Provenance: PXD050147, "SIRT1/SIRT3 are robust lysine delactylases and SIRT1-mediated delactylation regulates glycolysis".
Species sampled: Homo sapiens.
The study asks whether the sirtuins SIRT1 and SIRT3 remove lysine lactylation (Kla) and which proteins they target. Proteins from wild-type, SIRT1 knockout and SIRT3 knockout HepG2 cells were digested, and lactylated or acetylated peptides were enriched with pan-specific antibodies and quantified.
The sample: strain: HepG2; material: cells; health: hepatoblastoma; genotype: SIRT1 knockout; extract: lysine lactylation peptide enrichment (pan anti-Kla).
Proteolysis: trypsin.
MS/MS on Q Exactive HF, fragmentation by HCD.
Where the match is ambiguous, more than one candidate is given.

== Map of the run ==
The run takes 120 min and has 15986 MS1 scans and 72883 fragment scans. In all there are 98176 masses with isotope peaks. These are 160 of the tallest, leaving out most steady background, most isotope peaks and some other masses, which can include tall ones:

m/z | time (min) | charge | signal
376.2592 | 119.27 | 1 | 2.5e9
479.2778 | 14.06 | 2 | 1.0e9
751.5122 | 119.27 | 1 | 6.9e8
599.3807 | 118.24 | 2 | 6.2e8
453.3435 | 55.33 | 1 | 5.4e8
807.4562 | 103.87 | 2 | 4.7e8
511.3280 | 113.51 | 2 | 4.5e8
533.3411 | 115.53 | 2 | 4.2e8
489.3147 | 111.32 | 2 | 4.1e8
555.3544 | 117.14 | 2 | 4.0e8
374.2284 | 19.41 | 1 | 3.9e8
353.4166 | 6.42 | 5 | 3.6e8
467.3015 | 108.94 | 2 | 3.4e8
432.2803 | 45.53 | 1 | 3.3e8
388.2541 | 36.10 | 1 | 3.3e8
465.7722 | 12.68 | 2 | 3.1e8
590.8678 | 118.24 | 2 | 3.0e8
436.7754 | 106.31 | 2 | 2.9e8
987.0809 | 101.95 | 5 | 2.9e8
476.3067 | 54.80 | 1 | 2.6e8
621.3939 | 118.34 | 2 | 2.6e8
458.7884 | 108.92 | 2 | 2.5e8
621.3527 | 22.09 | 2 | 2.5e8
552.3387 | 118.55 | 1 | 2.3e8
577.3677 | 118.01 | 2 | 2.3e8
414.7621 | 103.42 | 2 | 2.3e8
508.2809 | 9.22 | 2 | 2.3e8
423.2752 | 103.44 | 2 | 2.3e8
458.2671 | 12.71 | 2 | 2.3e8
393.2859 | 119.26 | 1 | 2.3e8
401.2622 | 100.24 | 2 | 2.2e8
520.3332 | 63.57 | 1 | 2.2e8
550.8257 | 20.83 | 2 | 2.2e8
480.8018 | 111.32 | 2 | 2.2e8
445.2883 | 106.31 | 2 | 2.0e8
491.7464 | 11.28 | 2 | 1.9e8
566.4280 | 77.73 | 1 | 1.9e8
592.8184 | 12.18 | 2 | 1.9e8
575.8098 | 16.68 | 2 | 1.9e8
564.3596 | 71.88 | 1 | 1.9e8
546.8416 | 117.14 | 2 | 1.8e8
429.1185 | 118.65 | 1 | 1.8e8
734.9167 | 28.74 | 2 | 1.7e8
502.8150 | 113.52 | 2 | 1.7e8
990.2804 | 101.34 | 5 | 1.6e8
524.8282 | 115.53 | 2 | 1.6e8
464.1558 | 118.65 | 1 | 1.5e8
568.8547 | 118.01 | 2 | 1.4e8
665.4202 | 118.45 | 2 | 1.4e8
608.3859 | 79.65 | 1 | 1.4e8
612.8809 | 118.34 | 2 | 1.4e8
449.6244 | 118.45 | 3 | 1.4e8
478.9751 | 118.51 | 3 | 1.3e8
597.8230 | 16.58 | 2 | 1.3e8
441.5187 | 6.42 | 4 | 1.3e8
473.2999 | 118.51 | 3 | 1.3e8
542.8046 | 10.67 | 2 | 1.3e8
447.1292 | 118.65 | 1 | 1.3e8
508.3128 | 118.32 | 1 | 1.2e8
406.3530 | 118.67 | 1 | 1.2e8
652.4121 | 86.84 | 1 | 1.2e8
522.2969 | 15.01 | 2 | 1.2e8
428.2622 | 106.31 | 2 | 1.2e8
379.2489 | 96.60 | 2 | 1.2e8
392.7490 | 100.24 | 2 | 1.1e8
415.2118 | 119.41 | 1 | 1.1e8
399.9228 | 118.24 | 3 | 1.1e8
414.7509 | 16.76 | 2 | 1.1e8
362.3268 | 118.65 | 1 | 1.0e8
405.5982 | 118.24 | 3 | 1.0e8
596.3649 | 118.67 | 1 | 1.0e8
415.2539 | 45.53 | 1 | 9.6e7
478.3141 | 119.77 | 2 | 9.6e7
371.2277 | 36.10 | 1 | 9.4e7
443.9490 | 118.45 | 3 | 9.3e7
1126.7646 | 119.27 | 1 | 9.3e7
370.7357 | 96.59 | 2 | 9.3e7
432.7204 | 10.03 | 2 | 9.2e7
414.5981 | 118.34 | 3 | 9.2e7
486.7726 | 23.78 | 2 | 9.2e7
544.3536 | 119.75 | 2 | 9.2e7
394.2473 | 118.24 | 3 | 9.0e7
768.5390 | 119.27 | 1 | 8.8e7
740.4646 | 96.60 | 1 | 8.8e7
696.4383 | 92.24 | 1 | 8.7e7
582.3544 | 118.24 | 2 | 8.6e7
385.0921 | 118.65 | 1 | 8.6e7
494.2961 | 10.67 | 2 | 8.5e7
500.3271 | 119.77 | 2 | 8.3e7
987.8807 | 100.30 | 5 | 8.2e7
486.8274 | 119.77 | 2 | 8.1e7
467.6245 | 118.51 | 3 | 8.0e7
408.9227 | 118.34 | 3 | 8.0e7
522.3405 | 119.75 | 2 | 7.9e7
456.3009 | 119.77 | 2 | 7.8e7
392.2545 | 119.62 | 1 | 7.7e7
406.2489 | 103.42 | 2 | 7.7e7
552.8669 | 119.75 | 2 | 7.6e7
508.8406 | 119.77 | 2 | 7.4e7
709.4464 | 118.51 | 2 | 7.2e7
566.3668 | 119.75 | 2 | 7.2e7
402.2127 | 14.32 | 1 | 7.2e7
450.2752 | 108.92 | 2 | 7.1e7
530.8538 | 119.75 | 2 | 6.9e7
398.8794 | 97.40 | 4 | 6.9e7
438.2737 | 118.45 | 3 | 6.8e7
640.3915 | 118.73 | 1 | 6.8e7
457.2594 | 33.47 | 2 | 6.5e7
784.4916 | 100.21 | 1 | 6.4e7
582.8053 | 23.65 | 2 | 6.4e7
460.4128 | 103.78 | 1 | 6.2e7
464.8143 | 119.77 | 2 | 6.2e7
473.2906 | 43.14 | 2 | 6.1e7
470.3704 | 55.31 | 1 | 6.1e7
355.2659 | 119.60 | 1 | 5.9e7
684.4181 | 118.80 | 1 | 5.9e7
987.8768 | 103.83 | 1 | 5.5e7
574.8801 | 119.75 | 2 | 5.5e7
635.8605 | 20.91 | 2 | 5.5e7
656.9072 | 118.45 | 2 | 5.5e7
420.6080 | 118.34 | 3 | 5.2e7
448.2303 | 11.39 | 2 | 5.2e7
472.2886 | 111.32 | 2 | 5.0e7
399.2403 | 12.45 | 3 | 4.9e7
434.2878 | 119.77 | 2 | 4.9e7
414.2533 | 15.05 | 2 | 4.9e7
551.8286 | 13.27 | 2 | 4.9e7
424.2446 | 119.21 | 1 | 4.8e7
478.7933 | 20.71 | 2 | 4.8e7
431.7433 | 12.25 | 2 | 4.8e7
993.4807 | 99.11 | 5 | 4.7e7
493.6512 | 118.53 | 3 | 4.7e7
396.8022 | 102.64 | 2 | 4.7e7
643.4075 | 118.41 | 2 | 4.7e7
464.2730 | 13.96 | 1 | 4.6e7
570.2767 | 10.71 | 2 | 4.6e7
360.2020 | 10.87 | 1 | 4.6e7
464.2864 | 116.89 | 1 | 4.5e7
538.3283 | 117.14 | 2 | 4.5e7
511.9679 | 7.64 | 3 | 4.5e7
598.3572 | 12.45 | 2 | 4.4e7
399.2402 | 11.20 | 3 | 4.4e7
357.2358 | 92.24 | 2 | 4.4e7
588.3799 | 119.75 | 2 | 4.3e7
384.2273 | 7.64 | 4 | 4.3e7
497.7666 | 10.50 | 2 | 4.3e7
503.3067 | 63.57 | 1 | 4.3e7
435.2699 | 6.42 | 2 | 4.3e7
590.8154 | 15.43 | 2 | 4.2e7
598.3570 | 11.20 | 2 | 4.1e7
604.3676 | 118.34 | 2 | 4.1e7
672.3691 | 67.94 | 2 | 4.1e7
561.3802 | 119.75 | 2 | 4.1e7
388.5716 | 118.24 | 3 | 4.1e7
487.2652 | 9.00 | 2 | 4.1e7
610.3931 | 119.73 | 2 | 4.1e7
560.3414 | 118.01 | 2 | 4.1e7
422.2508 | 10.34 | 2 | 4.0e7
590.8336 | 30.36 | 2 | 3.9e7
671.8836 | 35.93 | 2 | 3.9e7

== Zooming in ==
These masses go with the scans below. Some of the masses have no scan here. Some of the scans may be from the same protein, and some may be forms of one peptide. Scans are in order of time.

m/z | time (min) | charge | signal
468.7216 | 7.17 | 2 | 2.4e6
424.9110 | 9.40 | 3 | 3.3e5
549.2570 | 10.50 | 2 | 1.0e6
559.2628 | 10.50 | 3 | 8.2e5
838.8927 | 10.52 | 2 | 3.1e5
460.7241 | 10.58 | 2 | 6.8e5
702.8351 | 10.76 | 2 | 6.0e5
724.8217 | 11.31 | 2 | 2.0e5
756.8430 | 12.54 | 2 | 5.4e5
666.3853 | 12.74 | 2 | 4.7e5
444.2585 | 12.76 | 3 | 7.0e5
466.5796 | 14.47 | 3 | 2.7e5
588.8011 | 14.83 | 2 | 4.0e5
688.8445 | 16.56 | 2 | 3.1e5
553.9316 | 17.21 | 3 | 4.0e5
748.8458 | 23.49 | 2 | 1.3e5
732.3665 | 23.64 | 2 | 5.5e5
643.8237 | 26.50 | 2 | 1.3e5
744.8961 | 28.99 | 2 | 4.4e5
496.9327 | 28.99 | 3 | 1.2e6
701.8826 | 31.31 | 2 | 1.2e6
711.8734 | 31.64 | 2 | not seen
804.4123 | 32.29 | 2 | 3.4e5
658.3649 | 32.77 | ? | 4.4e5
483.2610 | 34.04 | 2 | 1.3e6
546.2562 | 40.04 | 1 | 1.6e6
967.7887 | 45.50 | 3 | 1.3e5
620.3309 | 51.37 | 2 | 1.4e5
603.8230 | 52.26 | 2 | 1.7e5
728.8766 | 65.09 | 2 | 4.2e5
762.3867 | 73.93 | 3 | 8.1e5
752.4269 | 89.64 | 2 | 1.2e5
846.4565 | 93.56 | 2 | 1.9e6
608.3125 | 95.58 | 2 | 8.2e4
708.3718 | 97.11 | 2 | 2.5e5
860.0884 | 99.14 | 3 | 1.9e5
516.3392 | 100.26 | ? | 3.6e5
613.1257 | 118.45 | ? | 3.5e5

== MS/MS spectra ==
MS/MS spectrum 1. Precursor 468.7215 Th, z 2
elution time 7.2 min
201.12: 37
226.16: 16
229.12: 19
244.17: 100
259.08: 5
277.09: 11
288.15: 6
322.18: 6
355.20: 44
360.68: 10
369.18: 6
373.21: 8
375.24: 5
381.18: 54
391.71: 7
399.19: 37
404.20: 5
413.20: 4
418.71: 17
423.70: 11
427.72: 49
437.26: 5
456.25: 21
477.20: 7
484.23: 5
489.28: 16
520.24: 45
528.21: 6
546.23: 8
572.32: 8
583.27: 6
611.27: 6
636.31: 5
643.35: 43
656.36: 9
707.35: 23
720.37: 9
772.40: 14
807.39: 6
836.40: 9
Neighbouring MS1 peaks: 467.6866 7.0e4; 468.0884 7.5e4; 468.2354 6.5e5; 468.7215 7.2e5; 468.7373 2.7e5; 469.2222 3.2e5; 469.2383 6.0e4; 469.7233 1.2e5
Rank 1: ESK[Lactyl]M[Oxidation]EPK (0.75)
Protein: ATP-dependent RNA helicase DDX42 (DDX42, Q86XP3), if the peptide is right
What each peak is: y2-H2O = 226.16; y2 = 244.17; y3-H2O = 355.20; y5²⁺ = 360.68; y3 = 373.21; b3-H2O = 399.19; y6²⁺ = 404.20; y4-CH4SO = 456.25; internal K[Lactyl]M[Oxidation]E = 477.20; y4 = 520.24; b4-H2O = 546.23; y5-CH4SO = 656.36; y5 = 720.37; y6 = 807.39

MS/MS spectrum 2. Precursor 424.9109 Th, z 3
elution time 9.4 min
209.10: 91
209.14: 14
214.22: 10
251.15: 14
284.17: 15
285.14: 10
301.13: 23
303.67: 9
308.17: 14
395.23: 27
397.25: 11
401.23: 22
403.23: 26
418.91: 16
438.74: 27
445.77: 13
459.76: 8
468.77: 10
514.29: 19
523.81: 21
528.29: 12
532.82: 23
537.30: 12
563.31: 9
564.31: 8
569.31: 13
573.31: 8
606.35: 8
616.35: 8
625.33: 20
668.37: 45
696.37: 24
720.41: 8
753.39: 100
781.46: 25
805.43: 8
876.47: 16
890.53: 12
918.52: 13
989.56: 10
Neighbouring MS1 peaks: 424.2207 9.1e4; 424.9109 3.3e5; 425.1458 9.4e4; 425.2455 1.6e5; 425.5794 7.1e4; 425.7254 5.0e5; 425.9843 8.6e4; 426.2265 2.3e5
Rank 1: AHVK[Lactyl]RPDLHK (0.35)
Protein: ATP-dependent DNA helicase DDX31 (DDX31, Q9H8H2), if the peptide is right
What each peak is: b2 = 209.10; y2 = 284.17; b3 = 308.17; y3 = 397.25; y9³⁺ = 401.23; p-H2O³⁺ = 418.91; b7²⁺ = 438.74; y8-H2O²⁺ = 523.81; y8²⁺ = 532.82; internal K[Lactyl]RPD = 569.31; b7 = 876.47; b8 = 989.56

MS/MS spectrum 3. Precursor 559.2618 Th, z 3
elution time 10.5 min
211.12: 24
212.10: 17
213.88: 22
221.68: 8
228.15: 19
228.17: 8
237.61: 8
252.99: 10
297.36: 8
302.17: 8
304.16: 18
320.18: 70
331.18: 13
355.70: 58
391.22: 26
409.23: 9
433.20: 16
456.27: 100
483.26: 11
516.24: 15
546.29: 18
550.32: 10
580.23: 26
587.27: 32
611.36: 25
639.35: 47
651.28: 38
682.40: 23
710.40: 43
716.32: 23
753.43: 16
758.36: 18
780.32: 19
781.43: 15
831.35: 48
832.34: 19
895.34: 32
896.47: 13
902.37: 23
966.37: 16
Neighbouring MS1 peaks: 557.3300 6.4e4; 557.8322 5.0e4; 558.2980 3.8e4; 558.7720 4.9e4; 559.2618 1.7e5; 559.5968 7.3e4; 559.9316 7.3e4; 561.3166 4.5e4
Rank 1: ARPGGK[Lactyl]AADEAM[Oxidation]EER (0.75)
Protein: tRNA (guanine(26)-N(2))-dimethyltransferase (TRMT1, Q9NXH9), if the peptide is right
What each peak is: b2-NH3 = 211.12; internal PGG = 212.10; b2 = 228.15; y2 = 304.16; b6²⁺ = 320.18; b7²⁺ = 355.70; b8²⁺ = 391.22; y3 = 433.20; internal PGGK[Lactyl]A = 483.26; y4 = 580.23; b6 = 639.35; y5 = 651.28; a7 = 682.40; b7 = 710.40; y13-NH3²⁺ = 716.32; a8 = 753.43; y6 = 780.32; b8 = 781.43; y7-CH4SO = 831.35; y7 = 895.34; b9 = 896.47; y8 = 966.37

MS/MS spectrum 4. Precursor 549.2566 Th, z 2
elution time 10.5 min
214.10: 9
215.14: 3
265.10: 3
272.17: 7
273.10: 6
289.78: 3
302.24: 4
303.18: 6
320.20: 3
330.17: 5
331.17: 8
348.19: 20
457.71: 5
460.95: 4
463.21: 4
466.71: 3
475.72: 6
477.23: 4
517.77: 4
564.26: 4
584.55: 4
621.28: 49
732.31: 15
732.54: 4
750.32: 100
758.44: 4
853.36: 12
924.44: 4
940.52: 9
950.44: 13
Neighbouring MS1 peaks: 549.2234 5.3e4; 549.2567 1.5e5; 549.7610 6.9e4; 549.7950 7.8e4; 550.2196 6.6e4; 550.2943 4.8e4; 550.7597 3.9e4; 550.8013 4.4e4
Rank 1: FK[Lactyl]EGTC[Carbamidomethyl]QR (0.75)
Protein: tRNA (guanine(26)-N(2))-dimethyltransferase (TRMT1, Q9NXH9), if the peptide is right
What each peak is: y2 = 303.18; a2 = 320.20; internal K[Lactyl]E = 330.17; b2-NH3 = 331.17; b2 = 348.19; y3 = 463.21; y7²⁺ = 475.72; b3 = 477.23; y4 = 564.26; y5 = 621.28; y6-H2O = 732.31; y6 = 750.32; y7 = 950.44

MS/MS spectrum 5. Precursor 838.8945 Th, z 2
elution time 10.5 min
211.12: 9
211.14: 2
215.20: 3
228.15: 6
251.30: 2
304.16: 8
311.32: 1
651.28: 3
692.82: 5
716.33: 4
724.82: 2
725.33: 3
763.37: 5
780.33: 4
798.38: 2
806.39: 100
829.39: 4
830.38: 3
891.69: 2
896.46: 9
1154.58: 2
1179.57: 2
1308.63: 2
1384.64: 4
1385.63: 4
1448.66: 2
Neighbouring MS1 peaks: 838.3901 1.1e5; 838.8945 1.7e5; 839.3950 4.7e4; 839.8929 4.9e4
Rank 1: ARPGGK[Lactyl]AADEAM[Oxidation]EER picked at isotope +1 (0.40)
Protein: tRNA (guanine(26)-N(2))-dimethyltransferase (TRMT1, Q9NXH9), if the peptide is right
What each peak is: b2-NH3 = 211.12; b2 = 228.15; y2 = 304.16; y5 = 651.28; y13-CH4SO²⁺ = 692.82; y6-CH4SO = 716.33; y13²⁺ = 724.82; y13²⁺ isotope = 725.33; y6 = 780.33; p-CH4SO²⁺ = 806.39; p-H2O²⁺ = 829.39; b9 = 896.46; b12-CH4SO = 1179.57; b13-CH4SO = 1308.63; y13-CH4SO = 1384.64

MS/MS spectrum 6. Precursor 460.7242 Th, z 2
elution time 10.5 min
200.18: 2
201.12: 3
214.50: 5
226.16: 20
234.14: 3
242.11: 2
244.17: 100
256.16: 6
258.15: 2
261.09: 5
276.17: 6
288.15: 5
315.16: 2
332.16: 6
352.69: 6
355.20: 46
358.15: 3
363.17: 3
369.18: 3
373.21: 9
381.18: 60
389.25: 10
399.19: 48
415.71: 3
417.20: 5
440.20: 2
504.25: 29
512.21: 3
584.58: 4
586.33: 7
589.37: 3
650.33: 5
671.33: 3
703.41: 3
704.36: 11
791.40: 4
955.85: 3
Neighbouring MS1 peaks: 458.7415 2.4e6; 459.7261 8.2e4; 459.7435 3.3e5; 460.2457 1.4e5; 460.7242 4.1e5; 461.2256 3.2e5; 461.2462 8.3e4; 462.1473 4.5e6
Rank 1: ESK[Lactyl]MEPK (0.75)
Protein: ATP-dependent RNA helicase DDX42 (DDX42, Q86XP3), if the peptide is right
What each peak is: y2-H2O = 226.16; y2 = 244.17; internal ME = 261.09; internal SK[Lactyl] = 288.15; internal K[Lactyl]M = 332.16; y5²⁺ = 352.69; y3-H2O = 355.20; internal MEP = 358.15; y3 = 373.21; b3-H2O = 399.19; b3 = 417.20; y4 = 504.25; y5 = 704.36; y6 = 791.40

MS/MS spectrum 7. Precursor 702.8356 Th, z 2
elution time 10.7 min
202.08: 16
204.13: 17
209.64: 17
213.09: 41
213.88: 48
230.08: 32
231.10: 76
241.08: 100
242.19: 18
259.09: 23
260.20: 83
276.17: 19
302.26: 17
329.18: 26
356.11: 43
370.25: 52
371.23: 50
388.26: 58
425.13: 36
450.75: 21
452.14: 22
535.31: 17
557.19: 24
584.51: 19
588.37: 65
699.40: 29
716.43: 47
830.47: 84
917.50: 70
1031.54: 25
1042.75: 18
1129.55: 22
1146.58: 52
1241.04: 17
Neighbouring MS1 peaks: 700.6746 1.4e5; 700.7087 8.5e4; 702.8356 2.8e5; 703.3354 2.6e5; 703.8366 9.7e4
Rank 1: EEDNSNQK[Lactyl]QLK (0.75)
Protein: Glutamine and serine-rich protein 1 (QSER1, Q2KHR3), if the peptide is right
What each peak is: internal NS = 202.08; internal DN = 230.08; a2 = 231.10; b2-H2O = 241.08; y2-H2O = 242.19; b2 = 259.09; y2 = 260.20; internal QK[Lactyl] = 329.18; b3-H2O = 356.11; y3-H2O = 370.25; y3-NH3 = 371.23; y3 = 388.26; y7-NH3²⁺ = 450.75; b5-H2O = 557.19; y4 = 588.37; y5-NH3 = 699.40; y5 = 716.43; y6 = 830.47; y7 = 917.50; y8 = 1031.54; y9-NH3 = 1129.55; y9 = 1146.58

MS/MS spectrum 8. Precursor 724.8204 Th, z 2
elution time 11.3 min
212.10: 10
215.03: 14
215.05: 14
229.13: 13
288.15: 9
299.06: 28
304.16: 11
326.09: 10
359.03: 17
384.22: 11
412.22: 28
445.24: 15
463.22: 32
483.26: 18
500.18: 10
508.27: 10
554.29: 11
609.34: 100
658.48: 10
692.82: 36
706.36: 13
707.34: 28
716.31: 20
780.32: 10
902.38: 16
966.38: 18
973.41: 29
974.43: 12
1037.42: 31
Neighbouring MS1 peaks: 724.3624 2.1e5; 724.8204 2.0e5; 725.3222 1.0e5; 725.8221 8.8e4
Rank 1: PGGK[Lactyl]AADEAM[Oxidation]EER (0.90)
Protein: tRNA (guanine(26)-N(2))-dimethyltransferase (TRMT1, Q9NXH9)
What each peak is: b3 = 212.10; y2 = 304.16; a4 = 384.22; b4 = 412.22; b5 = 483.26; b6 = 554.29; p-NH3²⁺ = 716.31; y6 = 780.32; y8-CH4SO = 902.38; y8 = 966.38; y9 = 1037.42

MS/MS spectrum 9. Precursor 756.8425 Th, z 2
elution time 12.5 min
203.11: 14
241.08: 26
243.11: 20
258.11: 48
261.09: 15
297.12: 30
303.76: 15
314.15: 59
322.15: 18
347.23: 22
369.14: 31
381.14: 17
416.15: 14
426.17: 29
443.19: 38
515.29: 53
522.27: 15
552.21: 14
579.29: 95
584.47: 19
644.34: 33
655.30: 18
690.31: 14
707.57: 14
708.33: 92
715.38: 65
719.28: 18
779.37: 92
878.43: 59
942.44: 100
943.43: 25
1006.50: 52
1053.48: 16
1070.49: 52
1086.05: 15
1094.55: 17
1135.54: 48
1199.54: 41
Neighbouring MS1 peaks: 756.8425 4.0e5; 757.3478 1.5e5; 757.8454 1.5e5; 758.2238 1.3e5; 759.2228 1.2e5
Rank 1: ANQEQYAEGK[Lactyl]M[Oxidation]R (0.90)
Protein: Mortality factor 4-like protein 1 (MORF4L1, Q9UBU8)
What each peak is: internal NQ = 243.11; internal QE = 258.11; b3-NH3 = 297.12; b3 = 314.15; y2 = 322.15; b4-NH3 = 426.17; b4 = 443.19; y4-CH4SO = 515.29; y3 = 522.27; y4 = 579.29; y5-CH4SO = 644.34; y10-H2O²⁺ = 655.30; y5 = 708.33; y6-CH4SO = 715.38; y6 = 779.37; y7 = 942.44; y8-CH4SO = 1006.50; y8-NH3 = 1053.48; y8 = 1070.49; y9-CH4SO = 1135.54; y9 = 1199.54

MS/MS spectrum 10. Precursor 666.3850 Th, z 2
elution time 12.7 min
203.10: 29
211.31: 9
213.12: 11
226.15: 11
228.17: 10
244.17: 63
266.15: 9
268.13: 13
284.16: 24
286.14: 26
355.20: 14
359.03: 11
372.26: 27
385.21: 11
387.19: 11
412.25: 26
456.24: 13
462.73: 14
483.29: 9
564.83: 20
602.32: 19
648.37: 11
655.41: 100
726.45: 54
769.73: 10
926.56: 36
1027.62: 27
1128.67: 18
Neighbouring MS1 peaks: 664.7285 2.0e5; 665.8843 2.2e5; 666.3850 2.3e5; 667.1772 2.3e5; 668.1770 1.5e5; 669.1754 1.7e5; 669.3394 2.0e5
Rank 1: TTTTK[Lactyl]APSVKPK picked at isotope +1 (0.90)
Protein: Glutamine and serine-rich protein 1 (QSER1, Q2KHR3)
What each peak is: b2 = 203.10; y2-H2O = 226.15; internal VK = 228.17; y2 = 244.17; internal PSV-H2O = 266.15; internal PSV = 284.16; b3-H2O = 286.14; internal APSV = 355.20; y3 = 372.26; b4-H2O = 387.19; internal PSVK = 412.25; internal K[Lactyl]APS = 456.24; y10²⁺ = 564.83; y6 = 655.41; y7 = 726.45; y8 = 926.56; y9 = 1027.62; y10 = 1128.67

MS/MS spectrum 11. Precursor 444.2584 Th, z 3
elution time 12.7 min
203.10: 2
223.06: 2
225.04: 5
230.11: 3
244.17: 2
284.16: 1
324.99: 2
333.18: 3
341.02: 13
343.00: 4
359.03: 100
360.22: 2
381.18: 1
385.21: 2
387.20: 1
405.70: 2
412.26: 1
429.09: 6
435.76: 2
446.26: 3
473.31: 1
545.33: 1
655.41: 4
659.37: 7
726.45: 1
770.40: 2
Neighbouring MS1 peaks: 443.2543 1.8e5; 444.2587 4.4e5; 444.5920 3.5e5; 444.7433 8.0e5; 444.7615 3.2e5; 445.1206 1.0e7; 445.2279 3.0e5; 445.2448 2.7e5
Rank 1: TTTTK[Lactyl]APSVKPK (0.35)
Protein: Glutamine and serine-rich protein 1 (QSER1, Q2KHR3), if the peptide is right
What each peak is: b2 = 203.10; y2 = 244.17; b7²⁺ = 387.20; y6 = 655.41; y7 = 726.45

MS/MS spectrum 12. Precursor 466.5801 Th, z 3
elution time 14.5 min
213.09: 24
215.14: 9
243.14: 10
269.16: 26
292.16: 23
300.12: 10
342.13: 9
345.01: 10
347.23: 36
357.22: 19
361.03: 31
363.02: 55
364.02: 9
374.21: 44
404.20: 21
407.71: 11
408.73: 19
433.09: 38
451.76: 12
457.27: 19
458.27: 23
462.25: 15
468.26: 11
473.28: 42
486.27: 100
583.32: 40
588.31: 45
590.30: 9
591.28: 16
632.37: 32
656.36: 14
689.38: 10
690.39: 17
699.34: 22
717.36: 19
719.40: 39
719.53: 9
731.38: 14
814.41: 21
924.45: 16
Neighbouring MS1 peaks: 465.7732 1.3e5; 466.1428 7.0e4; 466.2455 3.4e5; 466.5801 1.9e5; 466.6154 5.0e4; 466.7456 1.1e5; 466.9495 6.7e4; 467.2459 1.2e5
Rank 1: RK[Lactyl]EPPEDVAQR picked at isotope +1 (0.90)
Protein: tRNA (guanine(26)-N(2))-dimethyltransferase (TRMT1, Q9NXH9)
What each peak is: b4²⁺ = 292.16; internal PED = 342.13; b2 = 357.22; y3 = 374.21; y7²⁺ = 407.71; a3 = 458.27; b3-H2O = 468.26; y4 = 473.28; b3 = 486.27; b4 = 583.32; y5 = 588.31; y6-H2O = 699.34; y6 = 717.36; y7 = 814.41; b7 = 924.45

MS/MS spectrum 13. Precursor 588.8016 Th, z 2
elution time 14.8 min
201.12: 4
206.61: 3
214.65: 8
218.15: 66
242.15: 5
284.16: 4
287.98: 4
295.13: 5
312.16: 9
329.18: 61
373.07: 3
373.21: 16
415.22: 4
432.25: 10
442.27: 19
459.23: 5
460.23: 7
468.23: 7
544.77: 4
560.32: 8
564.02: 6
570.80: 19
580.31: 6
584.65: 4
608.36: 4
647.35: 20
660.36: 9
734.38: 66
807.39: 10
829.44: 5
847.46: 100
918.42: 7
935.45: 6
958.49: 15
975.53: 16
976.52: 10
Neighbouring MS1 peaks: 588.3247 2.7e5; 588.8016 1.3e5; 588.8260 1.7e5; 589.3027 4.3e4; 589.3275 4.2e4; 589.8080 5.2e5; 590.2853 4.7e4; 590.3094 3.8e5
Rank 1: AGLQM[Oxidation]K[Lactyl]SPEK (0.40)
Protein: Pygopus homolog 2 (PYGO2, Q9BRQ0), if the peptide is right
What each peak is: b3 = 242.15; y3 = 373.21; y7-H2O²⁺ = 459.23; y4 = 460.23; y7²⁺ = 468.23; y9-NH3²⁺ = 544.77; y5 = 660.36; y6 = 807.39; y7-NH3 = 918.42; y7 = 935.45

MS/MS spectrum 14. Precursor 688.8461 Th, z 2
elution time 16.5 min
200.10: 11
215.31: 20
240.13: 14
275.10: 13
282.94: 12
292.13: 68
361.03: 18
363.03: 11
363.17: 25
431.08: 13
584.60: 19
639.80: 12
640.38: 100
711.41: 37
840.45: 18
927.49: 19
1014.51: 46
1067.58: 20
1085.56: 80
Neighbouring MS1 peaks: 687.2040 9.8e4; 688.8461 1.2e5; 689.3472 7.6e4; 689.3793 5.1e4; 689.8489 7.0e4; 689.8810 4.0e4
Rank 1: YQASSEAPPAK[Lactyl]R (0.85)
Protein: ATP-dependent DNA helicase DDX31 (DDX31, Q9H8H2)
What each peak is: b2-NH3 = 275.10; b2 = 292.13; b3 = 363.17; y5 = 640.38; y6 = 711.41; y7 = 840.45; y8 = 927.49; y9 = 1014.51; y10 = 1085.56

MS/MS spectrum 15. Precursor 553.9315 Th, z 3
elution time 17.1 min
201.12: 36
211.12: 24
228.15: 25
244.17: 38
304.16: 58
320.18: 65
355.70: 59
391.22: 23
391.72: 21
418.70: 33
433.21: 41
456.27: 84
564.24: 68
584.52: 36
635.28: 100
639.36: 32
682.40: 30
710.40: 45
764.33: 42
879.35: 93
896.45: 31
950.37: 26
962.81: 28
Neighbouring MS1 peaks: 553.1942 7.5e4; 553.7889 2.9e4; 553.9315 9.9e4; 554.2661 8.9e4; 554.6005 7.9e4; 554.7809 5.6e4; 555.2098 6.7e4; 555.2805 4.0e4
Rank 1: ARPGGK[Lactyl]AADEAMEER (0.75)
Protein: tRNA (guanine(26)-N(2))-dimethyltransferase (TRMT1, Q9NXH9), if the peptide is right
What each peak is: b2-NH3 = 211.12; b2 = 228.15; y2 = 304.16; b6²⁺ = 320.18; b7²⁺ = 355.70; b8²⁺ = 391.22; y3 = 433.21; y4 = 564.24; y5 = 635.28; b6 = 639.36; a7 = 682.40; b7 = 710.40; y6 = 764.33; y7 = 879.35; b9 = 896.45; y8 = 950.37

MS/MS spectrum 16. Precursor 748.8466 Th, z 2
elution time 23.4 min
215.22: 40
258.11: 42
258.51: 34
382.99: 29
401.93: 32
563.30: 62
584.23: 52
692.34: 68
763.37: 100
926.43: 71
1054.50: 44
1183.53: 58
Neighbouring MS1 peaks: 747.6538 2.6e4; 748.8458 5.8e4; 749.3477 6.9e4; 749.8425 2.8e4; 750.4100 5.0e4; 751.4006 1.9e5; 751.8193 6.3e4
Against scan 9, this peptide measures about 15.99 Da lighter. Shifted by that mass: scan 9's y4 to 563.30, y5 to 692.34, y6 to 763.37, y7 to 926.43, y8 to 1054.50.
Rank 1: ANQEQYAEGK[Lactyl]MR (0.85)
Protein: Mortality factor 4-like protein 1 (MORF4L1, Q9UBU8)
What each peak is: internal QE = 258.11; y4 = 563.30; y5 = 692.34; y6 = 763.37; y7 = 926.43; y8 = 1054.50; y9 = 1183.53

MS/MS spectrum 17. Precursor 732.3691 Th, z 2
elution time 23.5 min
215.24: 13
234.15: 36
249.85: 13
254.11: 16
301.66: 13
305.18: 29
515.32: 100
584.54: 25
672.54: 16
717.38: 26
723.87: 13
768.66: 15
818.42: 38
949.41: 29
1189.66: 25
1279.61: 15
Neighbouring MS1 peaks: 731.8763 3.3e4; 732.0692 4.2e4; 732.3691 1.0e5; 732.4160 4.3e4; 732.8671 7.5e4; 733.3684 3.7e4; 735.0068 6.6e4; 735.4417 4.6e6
Rank 1: PSSSSK[Lactyl]TSDPLASK (0.40)
Protein: Glutamine and serine-rich protein 1 (QSER1, Q2KHR3), if the peptide is right
What each peak is: y2 = 234.15; b3-H2O = 254.11; y3 = 305.18; y5 = 515.32; y7 = 717.38; y8 = 818.42; b9 = 949.41; y12 = 1279.61

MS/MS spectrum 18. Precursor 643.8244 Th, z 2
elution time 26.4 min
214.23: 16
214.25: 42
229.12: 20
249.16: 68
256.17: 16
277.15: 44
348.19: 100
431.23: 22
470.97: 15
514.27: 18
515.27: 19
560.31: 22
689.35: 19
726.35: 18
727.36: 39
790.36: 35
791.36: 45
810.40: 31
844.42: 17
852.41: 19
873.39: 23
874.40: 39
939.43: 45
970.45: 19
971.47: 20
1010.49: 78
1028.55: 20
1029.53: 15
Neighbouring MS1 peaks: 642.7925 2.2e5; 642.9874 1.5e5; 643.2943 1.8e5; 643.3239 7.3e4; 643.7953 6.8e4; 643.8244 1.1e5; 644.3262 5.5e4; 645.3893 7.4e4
Rank 1: LYASYEK[Lactyl]QGR (0.70)
Protein: Ribonucleoside-diphosphate reductase large subunit (RRM1, P23921), if the peptide is right
What each peak is: a2 = 249.16; b2 = 277.15; b3 = 348.19; y4 = 560.31; y5 = 689.35; y6 = 852.41; y7 = 939.43; y8 = 1010.49

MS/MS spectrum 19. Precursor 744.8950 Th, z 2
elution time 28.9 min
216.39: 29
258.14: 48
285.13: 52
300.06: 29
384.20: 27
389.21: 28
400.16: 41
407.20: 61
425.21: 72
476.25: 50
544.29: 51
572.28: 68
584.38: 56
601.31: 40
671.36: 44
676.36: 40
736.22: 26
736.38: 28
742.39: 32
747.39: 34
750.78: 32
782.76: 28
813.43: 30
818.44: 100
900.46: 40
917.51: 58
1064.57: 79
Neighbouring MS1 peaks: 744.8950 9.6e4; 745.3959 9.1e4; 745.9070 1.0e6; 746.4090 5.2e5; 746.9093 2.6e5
Rank 1: K[Lactyl]SHFVAASLSNQK (0.90)
Protein: ATP-dependent RNA helicase DDX42 (DDX42, Q86XP3)
What each peak is: y2-NH3 = 258.14; internal HF = 285.13; internal HFV = 384.20; y3 = 389.21; b3-H2O = 407.20; b3 = 425.21; y4 = 476.25; a4 = 544.29; b4 = 572.28; y11²⁺ = 601.31; b5 = 671.36; y6 = 676.36; p-NH3²⁺ = 736.38; b6 = 742.39; y7 = 747.39; b7 = 813.43; y8 = 818.44; b8 = 900.46; y9 = 917.51; y10 = 1064.57

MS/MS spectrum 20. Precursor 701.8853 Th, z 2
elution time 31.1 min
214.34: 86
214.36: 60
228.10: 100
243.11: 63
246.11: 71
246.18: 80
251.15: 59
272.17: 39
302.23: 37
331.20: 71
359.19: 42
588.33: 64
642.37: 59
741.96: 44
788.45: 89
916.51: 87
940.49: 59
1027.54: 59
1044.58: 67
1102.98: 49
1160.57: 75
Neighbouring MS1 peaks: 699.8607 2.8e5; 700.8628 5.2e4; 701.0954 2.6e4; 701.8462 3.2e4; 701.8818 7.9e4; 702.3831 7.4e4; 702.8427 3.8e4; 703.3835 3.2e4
Rank 1: TSGLQQK[Lactyl]NVEVK (0.90)
Protein: Mortality factor 4-like protein 1 (MORF4L1, Q9UBU8)
What each peak is: b3-H2O = 228.10; b3 = 246.11; y2 = 246.18; a4 = 331.20; b4 = 359.19; y5 = 588.33; y6 = 788.45; y7 = 916.51; y8-NH3 = 1027.54; y8 = 1044.58

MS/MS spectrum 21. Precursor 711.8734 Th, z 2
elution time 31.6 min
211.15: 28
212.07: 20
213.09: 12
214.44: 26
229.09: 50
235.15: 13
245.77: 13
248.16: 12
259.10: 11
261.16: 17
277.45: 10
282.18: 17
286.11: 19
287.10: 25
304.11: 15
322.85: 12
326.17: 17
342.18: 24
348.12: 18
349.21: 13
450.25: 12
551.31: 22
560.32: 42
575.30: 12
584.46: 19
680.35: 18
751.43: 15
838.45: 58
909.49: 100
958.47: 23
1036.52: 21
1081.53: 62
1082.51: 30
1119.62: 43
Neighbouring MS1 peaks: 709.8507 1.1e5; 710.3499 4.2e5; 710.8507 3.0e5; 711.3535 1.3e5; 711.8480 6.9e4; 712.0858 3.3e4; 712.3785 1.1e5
Rank 1: TSDPLASK[Lactyl]TTTTK (0.75)
Protein: Glutamine and serine-rich protein 1 (QSER1, Q2KHR3), if the peptide is right
What each peak is: internal PL = 211.15; internal DP = 213.09; y2 = 248.16; internal PLA = 282.18; b3-H2O = 286.11; b3 = 304.11; internal DPL = 326.17; y3 = 349.21; y4 = 450.25; y5 = 551.31; y10²⁺ = 560.32; y6 = 751.43; y7 = 838.45; y8 = 909.49; y10 = 1119.62

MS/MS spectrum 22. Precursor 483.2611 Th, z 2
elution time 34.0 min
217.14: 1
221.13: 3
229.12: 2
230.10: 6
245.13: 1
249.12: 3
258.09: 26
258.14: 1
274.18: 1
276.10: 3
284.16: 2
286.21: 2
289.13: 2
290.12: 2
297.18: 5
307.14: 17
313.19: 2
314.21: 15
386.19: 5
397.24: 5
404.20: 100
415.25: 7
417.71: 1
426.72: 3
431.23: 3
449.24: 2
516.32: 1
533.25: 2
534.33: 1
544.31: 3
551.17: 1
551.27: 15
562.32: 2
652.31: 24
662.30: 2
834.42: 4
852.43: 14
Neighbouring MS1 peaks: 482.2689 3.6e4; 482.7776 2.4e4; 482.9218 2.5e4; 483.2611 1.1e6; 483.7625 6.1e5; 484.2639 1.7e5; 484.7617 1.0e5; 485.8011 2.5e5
Rank 1: LK[Lactyl]TFPC[Carbamidomethyl]K (0.75)
Protein: tRNA (guanine(26)-N(2))-dimethyltransferase (TRMT1, Q9NXH9), if the peptide is right
What each peak is: internal FP-CO = 217.14; internal TF-CO = 221.13; internal PC[Carbamidomethyl]-CO = 230.10; internal FP = 245.13; internal TF = 249.12; internal PC[Carbamidomethyl] = 258.09; a2 = 286.21; y2-H2O = 289.13; y2-NH3 = 290.12; b2-NH3 = 297.18; y2 = 307.14; b2 = 314.21; y3-H2O = 386.19; b3-H2O = 397.24; y3 = 404.20; b3 = 415.25; y6-H2O²⁺ = 417.71; y6²⁺ = 426.72; internal K[Lactyl]TF-H2O = 431.23; internal K[Lactyl]TF = 449.24; y4-H2O = 533.25; a4 = 534.33; b4-H2O = 544.31; y4 = 551.27; b4 = 562.32; y5 = 652.31; y6-H2O = 834.42; y6 = 852.43

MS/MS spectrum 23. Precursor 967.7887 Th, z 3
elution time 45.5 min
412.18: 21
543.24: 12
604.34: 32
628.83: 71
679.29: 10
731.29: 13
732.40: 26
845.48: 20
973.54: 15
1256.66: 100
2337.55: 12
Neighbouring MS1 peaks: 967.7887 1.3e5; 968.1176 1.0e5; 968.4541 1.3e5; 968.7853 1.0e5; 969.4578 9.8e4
Rank 1: LEDGQTADGQTEEAAEPGEQLQTQK[Lactyl]R (0.40)
Protein: tRNA-dihydrouridine(47) synthase [NAD(P)(+)]-like (DUS3L, Q96G46), if the peptide is right
What each peak is: internal PGEQ = 412.18; b5 = 543.24; y4 = 604.34; y10²⁺ = 628.83; y5 = 732.40; y6 = 845.48; y7 = 973.54; y10 = 1256.66

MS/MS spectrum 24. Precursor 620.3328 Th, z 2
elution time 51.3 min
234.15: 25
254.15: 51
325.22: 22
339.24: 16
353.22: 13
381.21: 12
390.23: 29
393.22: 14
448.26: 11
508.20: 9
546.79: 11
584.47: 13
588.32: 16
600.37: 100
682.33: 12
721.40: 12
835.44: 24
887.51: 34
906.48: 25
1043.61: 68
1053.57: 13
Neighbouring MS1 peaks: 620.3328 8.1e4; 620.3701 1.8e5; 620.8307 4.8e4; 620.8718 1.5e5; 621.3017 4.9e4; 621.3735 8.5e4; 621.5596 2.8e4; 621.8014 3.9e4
Rank 1: VSFANQK[Lactyl]AFR (0.90)
Protein: DNA-dependent metalloprotease SPRTN (SPRTN, Q9H040)
What each peak is: y3 = 393.22; y5 = 721.40; y6 = 835.44; y7 = 906.48; y8 = 1053.57

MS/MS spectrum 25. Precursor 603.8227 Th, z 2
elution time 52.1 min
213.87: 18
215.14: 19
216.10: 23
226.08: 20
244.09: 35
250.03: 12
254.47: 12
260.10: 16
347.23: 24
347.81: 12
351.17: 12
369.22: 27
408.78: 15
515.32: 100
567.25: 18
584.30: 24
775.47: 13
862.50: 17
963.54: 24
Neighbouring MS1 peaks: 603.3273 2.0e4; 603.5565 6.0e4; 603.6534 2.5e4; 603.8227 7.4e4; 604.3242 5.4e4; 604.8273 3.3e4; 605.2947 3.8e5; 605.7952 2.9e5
Rank 1: NETSFLPAK[Lactyl]K (0.80); NETSFLPAKK[Lactyl] (0.05)
Too few site-determining ions to place the modification firmly.
Protein: ATP-dependent DNA helicase DDX31 (DDX31, Q9H8H2)
What each peak is, assuming the first: a2 = 216.10; b2-H2O = 226.08; b2 = 244.09; y2 = 347.23; internal PAK[Lactyl] = 369.22; y4 = 515.32; y6 = 775.47; y7 = 862.50; y8 = 963.54

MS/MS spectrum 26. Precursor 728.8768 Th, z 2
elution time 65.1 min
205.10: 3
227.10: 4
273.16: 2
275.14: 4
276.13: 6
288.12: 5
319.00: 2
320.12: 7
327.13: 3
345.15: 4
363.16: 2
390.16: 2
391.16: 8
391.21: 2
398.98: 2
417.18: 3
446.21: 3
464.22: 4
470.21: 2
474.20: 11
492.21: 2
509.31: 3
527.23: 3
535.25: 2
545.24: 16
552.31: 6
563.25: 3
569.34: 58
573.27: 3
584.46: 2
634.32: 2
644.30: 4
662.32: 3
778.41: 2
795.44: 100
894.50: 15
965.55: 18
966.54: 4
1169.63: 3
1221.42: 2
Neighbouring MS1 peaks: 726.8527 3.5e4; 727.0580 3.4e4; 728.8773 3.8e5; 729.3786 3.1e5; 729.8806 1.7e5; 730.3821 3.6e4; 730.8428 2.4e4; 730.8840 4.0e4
Rank 1: TADGFAVPEPPK[Lactyl]R (0.75)
Protein: ATP-dependent RNA helicase DDX42 (DDX42, Q86XP3), if the peptide is right
What each peak is: internal GF = 205.10; internal PE = 227.10; internal GFA = 276.13; b3 = 288.12; internal DGF = 320.12; b4-H2O = 327.13; b4 = 345.15; internal ADGF = 391.16; a5 = 464.22; b5-H2O = 474.20; b5 = 492.21; a6 = 535.25; b6-H2O = 545.24; y4-NH3 = 552.31; b6 = 563.25; y4 = 569.34; y11-NH3²⁺ = 634.32; b7-H2O = 644.30; b7 = 662.32; y6-NH3 = 778.41; y6 = 795.44; y7 = 894.50; y8 = 965.55; y10 = 1169.63

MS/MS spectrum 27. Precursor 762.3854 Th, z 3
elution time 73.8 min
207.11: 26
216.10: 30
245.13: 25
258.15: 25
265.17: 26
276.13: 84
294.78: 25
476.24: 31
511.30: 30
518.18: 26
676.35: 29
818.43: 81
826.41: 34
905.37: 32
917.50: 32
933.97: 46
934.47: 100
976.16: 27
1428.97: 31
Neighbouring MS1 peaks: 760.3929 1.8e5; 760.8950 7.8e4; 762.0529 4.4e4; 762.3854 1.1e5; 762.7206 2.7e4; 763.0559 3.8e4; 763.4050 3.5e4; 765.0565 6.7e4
Rank 1: AAFQSQYK[Lactyl]SHFVAASLSNQK picked at isotope +1 (0.40)
Protein: ATP-dependent RNA helicase DDX42 (DDX42, Q86XP3), if the peptide is right
What each peak is: y2-NH3 = 258.15; y4 = 476.24; y6 = 676.35; y8 = 818.43; y14²⁺ = 826.41; y9 = 917.50; y16²⁺ = 933.97; y16²⁺ isotope = 934.47

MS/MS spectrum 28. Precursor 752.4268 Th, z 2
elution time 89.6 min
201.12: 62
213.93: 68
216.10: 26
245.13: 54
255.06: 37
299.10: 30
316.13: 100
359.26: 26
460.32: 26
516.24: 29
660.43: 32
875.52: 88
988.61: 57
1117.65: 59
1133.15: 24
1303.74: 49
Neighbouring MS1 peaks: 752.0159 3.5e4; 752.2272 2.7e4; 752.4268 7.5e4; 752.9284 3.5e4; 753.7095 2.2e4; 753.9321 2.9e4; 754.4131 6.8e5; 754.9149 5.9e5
Rank 1: TVWEISQK[Lactyl]TVLK (0.75)
Protein: Ribonucleoside-diphosphate reductase large subunit (RRM1, P23921), if the peptide is right
What each peak is: b2 = 201.12; internal WE = 316.13; y3 = 359.26; y4 = 460.32; b4 = 516.24; y5 = 660.43; y7 = 875.52; y8 = 988.61; y9 = 1117.65; y10 = 1303.74

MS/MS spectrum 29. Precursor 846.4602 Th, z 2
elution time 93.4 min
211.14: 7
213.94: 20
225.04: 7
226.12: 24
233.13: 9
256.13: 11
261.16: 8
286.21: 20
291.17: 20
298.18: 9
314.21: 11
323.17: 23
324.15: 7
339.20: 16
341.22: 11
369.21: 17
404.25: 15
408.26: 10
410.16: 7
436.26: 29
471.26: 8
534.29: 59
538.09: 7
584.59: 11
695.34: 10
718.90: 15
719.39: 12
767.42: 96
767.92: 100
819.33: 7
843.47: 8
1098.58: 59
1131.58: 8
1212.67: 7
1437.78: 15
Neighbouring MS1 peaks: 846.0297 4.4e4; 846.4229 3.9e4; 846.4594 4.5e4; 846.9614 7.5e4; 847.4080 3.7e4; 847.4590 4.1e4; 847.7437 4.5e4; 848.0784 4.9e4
Rank 1: SAPPQLPSFYK[Lactyl]IGSK (0.30)
Protein: ATP-dependent RNA helicase DDX42 (DDX42, Q86XP3), if the peptide is right
What each peak is: b3 = 256.13; y3 = 291.17; internal LPS = 298.18; internal PPQ = 323.17; internal PQL = 339.20; y4 = 404.25; internal PPQL = 436.26; internal YK[Lactyl]IG = 534.29; internal PSFYK[Lactyl] = 695.34; y12²⁺ = 718.90; y9 = 1098.58

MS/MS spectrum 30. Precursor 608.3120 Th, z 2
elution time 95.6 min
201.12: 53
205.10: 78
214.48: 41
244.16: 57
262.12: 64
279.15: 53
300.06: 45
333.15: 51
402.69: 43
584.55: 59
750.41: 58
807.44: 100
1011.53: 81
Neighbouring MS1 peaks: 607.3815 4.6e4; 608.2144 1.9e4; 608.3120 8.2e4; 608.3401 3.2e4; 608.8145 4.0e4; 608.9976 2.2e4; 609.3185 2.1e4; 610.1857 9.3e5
Rank 1: GFGFGGFAISAGK (0.90)
Protein: ATP-dependent RNA helicase DDX42 (DDX42, Q86XP3)
What each peak is: internal IS = 201.12; b2 = 205.10; b3 = 262.12; internal GGFA = 333.15; y8 = 750.41; y9 = 807.44; y11 = 1011.53

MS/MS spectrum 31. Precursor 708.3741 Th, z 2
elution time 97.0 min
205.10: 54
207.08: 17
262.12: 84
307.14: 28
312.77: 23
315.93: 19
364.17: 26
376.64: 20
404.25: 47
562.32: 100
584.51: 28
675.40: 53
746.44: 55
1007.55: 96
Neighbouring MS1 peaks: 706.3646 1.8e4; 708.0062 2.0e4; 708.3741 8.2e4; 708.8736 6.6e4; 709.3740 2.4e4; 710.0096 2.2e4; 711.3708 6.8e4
Relative to scan 30, this peptide measures about 200.12 Da heavier. The peaks in common include that scan's b2 and b3. Shifted by that mass: scan 30's y9 to 1007.55 (y10 here).
Rank 1: GFGFGGFAISAGK[Lactyl]K (0.70)
Protein: ATP-dependent RNA helicase DDX42 (DDX42, Q86XP3), if the peptide is right
What each peak is: b2 = 205.10; b3 = 262.12; y3 = 404.25; y5 = 562.32; y6 = 675.40; y7 = 746.44; y10 = 1007.55

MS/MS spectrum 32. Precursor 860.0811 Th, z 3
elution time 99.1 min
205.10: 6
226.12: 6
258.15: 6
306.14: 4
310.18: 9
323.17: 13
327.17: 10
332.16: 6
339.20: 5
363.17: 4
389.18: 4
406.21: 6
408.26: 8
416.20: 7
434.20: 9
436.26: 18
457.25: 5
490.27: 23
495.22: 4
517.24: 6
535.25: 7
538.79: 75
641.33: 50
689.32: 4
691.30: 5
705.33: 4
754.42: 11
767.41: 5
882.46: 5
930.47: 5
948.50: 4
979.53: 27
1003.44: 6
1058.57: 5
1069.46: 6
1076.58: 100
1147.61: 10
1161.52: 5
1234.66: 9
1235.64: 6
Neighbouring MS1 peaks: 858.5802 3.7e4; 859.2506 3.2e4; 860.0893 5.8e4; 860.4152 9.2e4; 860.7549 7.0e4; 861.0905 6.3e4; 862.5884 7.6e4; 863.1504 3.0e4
Rank 1: SAFGATSSSSGFGK[Lactyl]SAPPQLPSFYK (0.90)
Protein: ATP-dependent RNA helicase DDX42 (DDX42, Q86XP3)
What each peak is: internal FG = 205.10; internal PQ = 226.12; internal GK[Lactyl] = 258.15; b3 = 306.14; y2 = 310.18; internal PPQ = 323.17; internal PSF = 332.16; internal PQL = 339.20; b4 = 363.17; a5 = 406.21; b5-H2O = 416.20; b5 = 434.20; internal PPQL = 436.26; y3 = 457.25; y8²⁺ = 490.27; internal PSFY = 495.22; b6-H2O = 517.24; b6 = 535.25; y9²⁺ = 538.79; y5 = 641.33; b8-H2O = 691.30; y6 = 754.42; y7 = 882.46; y8 = 979.53; y9-H2O = 1058.57; b12-H2O = 1069.46; y9 = 1076.58; y10 = 1147.61; y11 = 1234.66

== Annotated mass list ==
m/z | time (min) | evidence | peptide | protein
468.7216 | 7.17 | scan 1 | ESK[Lactyl]M[Oxidation]EPK (uncertain) | DDX42, if the peptide is right
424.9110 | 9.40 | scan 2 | AHVK[Lactyl]RPDLHK (only a guess) | DDX31, if the peptide is right
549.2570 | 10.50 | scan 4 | FK[Lactyl]EGTC[Carbamidomethyl]QR (uncertain) | TRMT1, if the peptide is right
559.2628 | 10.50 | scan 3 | ARPGGK[Lactyl]AADEAM[Oxidation]EER (uncertain) | TRMT1, if the peptide is right
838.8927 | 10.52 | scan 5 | ARPGGK[Lactyl]AADEAM[Oxidation]EER picked at isotope +1 (only a guess) | TRMT1, if the peptide is right
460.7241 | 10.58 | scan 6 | ESK[Lactyl]MEPK (uncertain) | DDX42, if the peptide is right
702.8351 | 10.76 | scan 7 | EEDNSNQK[Lactyl]QLK (uncertain) | QSER1, if the peptide is right
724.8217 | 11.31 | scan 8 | PGGK[Lactyl]AADEAM[Oxidation]EER | TRMT1
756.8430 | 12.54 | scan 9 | ANQEQYAEGK[Lactyl]M[Oxidation]R | MORF4L1
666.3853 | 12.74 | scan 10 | TTTTK[Lactyl]APSVKPK picked at isotope +1 | QSER1
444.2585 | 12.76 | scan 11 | TTTTK[Lactyl]APSVKPK (only a guess) | QSER1, if the peptide is right
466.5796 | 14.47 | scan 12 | RK[Lactyl]EPPEDVAQR picked at isotope +1 | TRMT1
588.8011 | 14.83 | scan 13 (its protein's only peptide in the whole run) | AGLQM[Oxidation]K[Lactyl]SPEK (only a guess) | PYGO2, if the peptide is right (rests on one peptide)
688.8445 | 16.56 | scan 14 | YQASSEAPPAK[Lactyl]R | DDX31
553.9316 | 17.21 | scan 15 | ARPGGK[Lactyl]AADEAMEER (uncertain) | TRMT1, if the peptide is right
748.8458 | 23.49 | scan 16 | ANQEQYAEGK[Lactyl]MR | MORF4L1
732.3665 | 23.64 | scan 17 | PSSSSK[Lactyl]TSDPLASK (only a guess) | QSER1, if the peptide is right
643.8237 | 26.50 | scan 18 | LYASYEK[Lactyl]QGR (uncertain) | RRM1, if the peptide is right
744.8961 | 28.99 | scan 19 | K[Lactyl]SHFVAASLSNQK | DDX42
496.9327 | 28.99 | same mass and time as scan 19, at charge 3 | K[Lactyl]SHFVAASLSNQK | DDX42
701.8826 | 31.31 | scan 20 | TSGLQQK[Lactyl]NVEVK | MORF4L1
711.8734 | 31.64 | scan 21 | TSDPLASK[Lactyl]TTTTK (uncertain) | QSER1, if the peptide is right
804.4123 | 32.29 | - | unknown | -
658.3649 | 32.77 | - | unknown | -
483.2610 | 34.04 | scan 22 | LK[Lactyl]TFPC[Carbamidomethyl]K (uncertain) | TRMT1, if the peptide is right
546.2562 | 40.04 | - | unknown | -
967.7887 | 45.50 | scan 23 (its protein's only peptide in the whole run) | LEDGQTADGQTEEAAEPGEQLQTQK[Lactyl]R (only a guess) | DUS3L, if the peptide is right (rests on one peptide)
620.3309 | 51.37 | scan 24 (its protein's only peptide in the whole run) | VSFANQK[Lactyl]AFR | SPRTN (rests on one peptide)
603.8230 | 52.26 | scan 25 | NETSFLPAK[Lactyl]K (site uncertain) | DDX31
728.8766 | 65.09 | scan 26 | TADGFAVPEPPK[Lactyl]R (uncertain) | DDX42, if the peptide is right
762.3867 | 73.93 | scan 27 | AAFQSQYK[Lactyl]SHFVAASLSNQK picked at isotope +1 (only a guess) | DDX42, if the peptide is right
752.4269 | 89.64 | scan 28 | TVWEISQK[Lactyl]TVLK (uncertain) | RRM1, if the peptide is right
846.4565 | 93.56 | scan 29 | SAPPQLPSFYK[Lactyl]IGSK (only a guess) | DDX42, if the peptide is right
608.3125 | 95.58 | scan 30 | GFGFGGFAISAGK | DDX42
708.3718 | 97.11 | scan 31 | GFGFGGFAISAGK[Lactyl]K (uncertain) | DDX42, if the peptide is right
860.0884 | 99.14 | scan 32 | SAFGATSSSSGFGK[Lactyl]SAPPQLPSFYK | DDX42
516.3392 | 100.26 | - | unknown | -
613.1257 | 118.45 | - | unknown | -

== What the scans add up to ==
- Scans 8 and 12: 2 peptides of tRNA (guanine(26)-N(2))-dimethyltransferase (TRMT1, Q9NXH9). These scans cover residues 567-579 and 587-597 of its 659 residues. Scans 3, 4, 5, 15 and 22 may belong here too.
- Scans 9, 16 and 20: 2 peptides of Mortality factor 4-like protein 1 (MORF4L1, Q9UBU8). These scans cover residues 118-129 and 137-148 of its 362 residues.
- Scans 14 and 25: 2 peptides of ATP-dependent DNA helicase DDX31 (DDX31, Q9H8H2). These scans cover residues 139-150 and 152-161 of its 851 residues. Scan 2 may belong here too.
- Scans 19, 30 and 32: 3 peptides of ATP-dependent RNA helicase DDX42 (DDX42, Q86XP3). These scans cover residues 13-25, 37-61 and 708-720 of its 938 residues. Scans 1, 6, 26, 27, 29 and 31 may belong here too.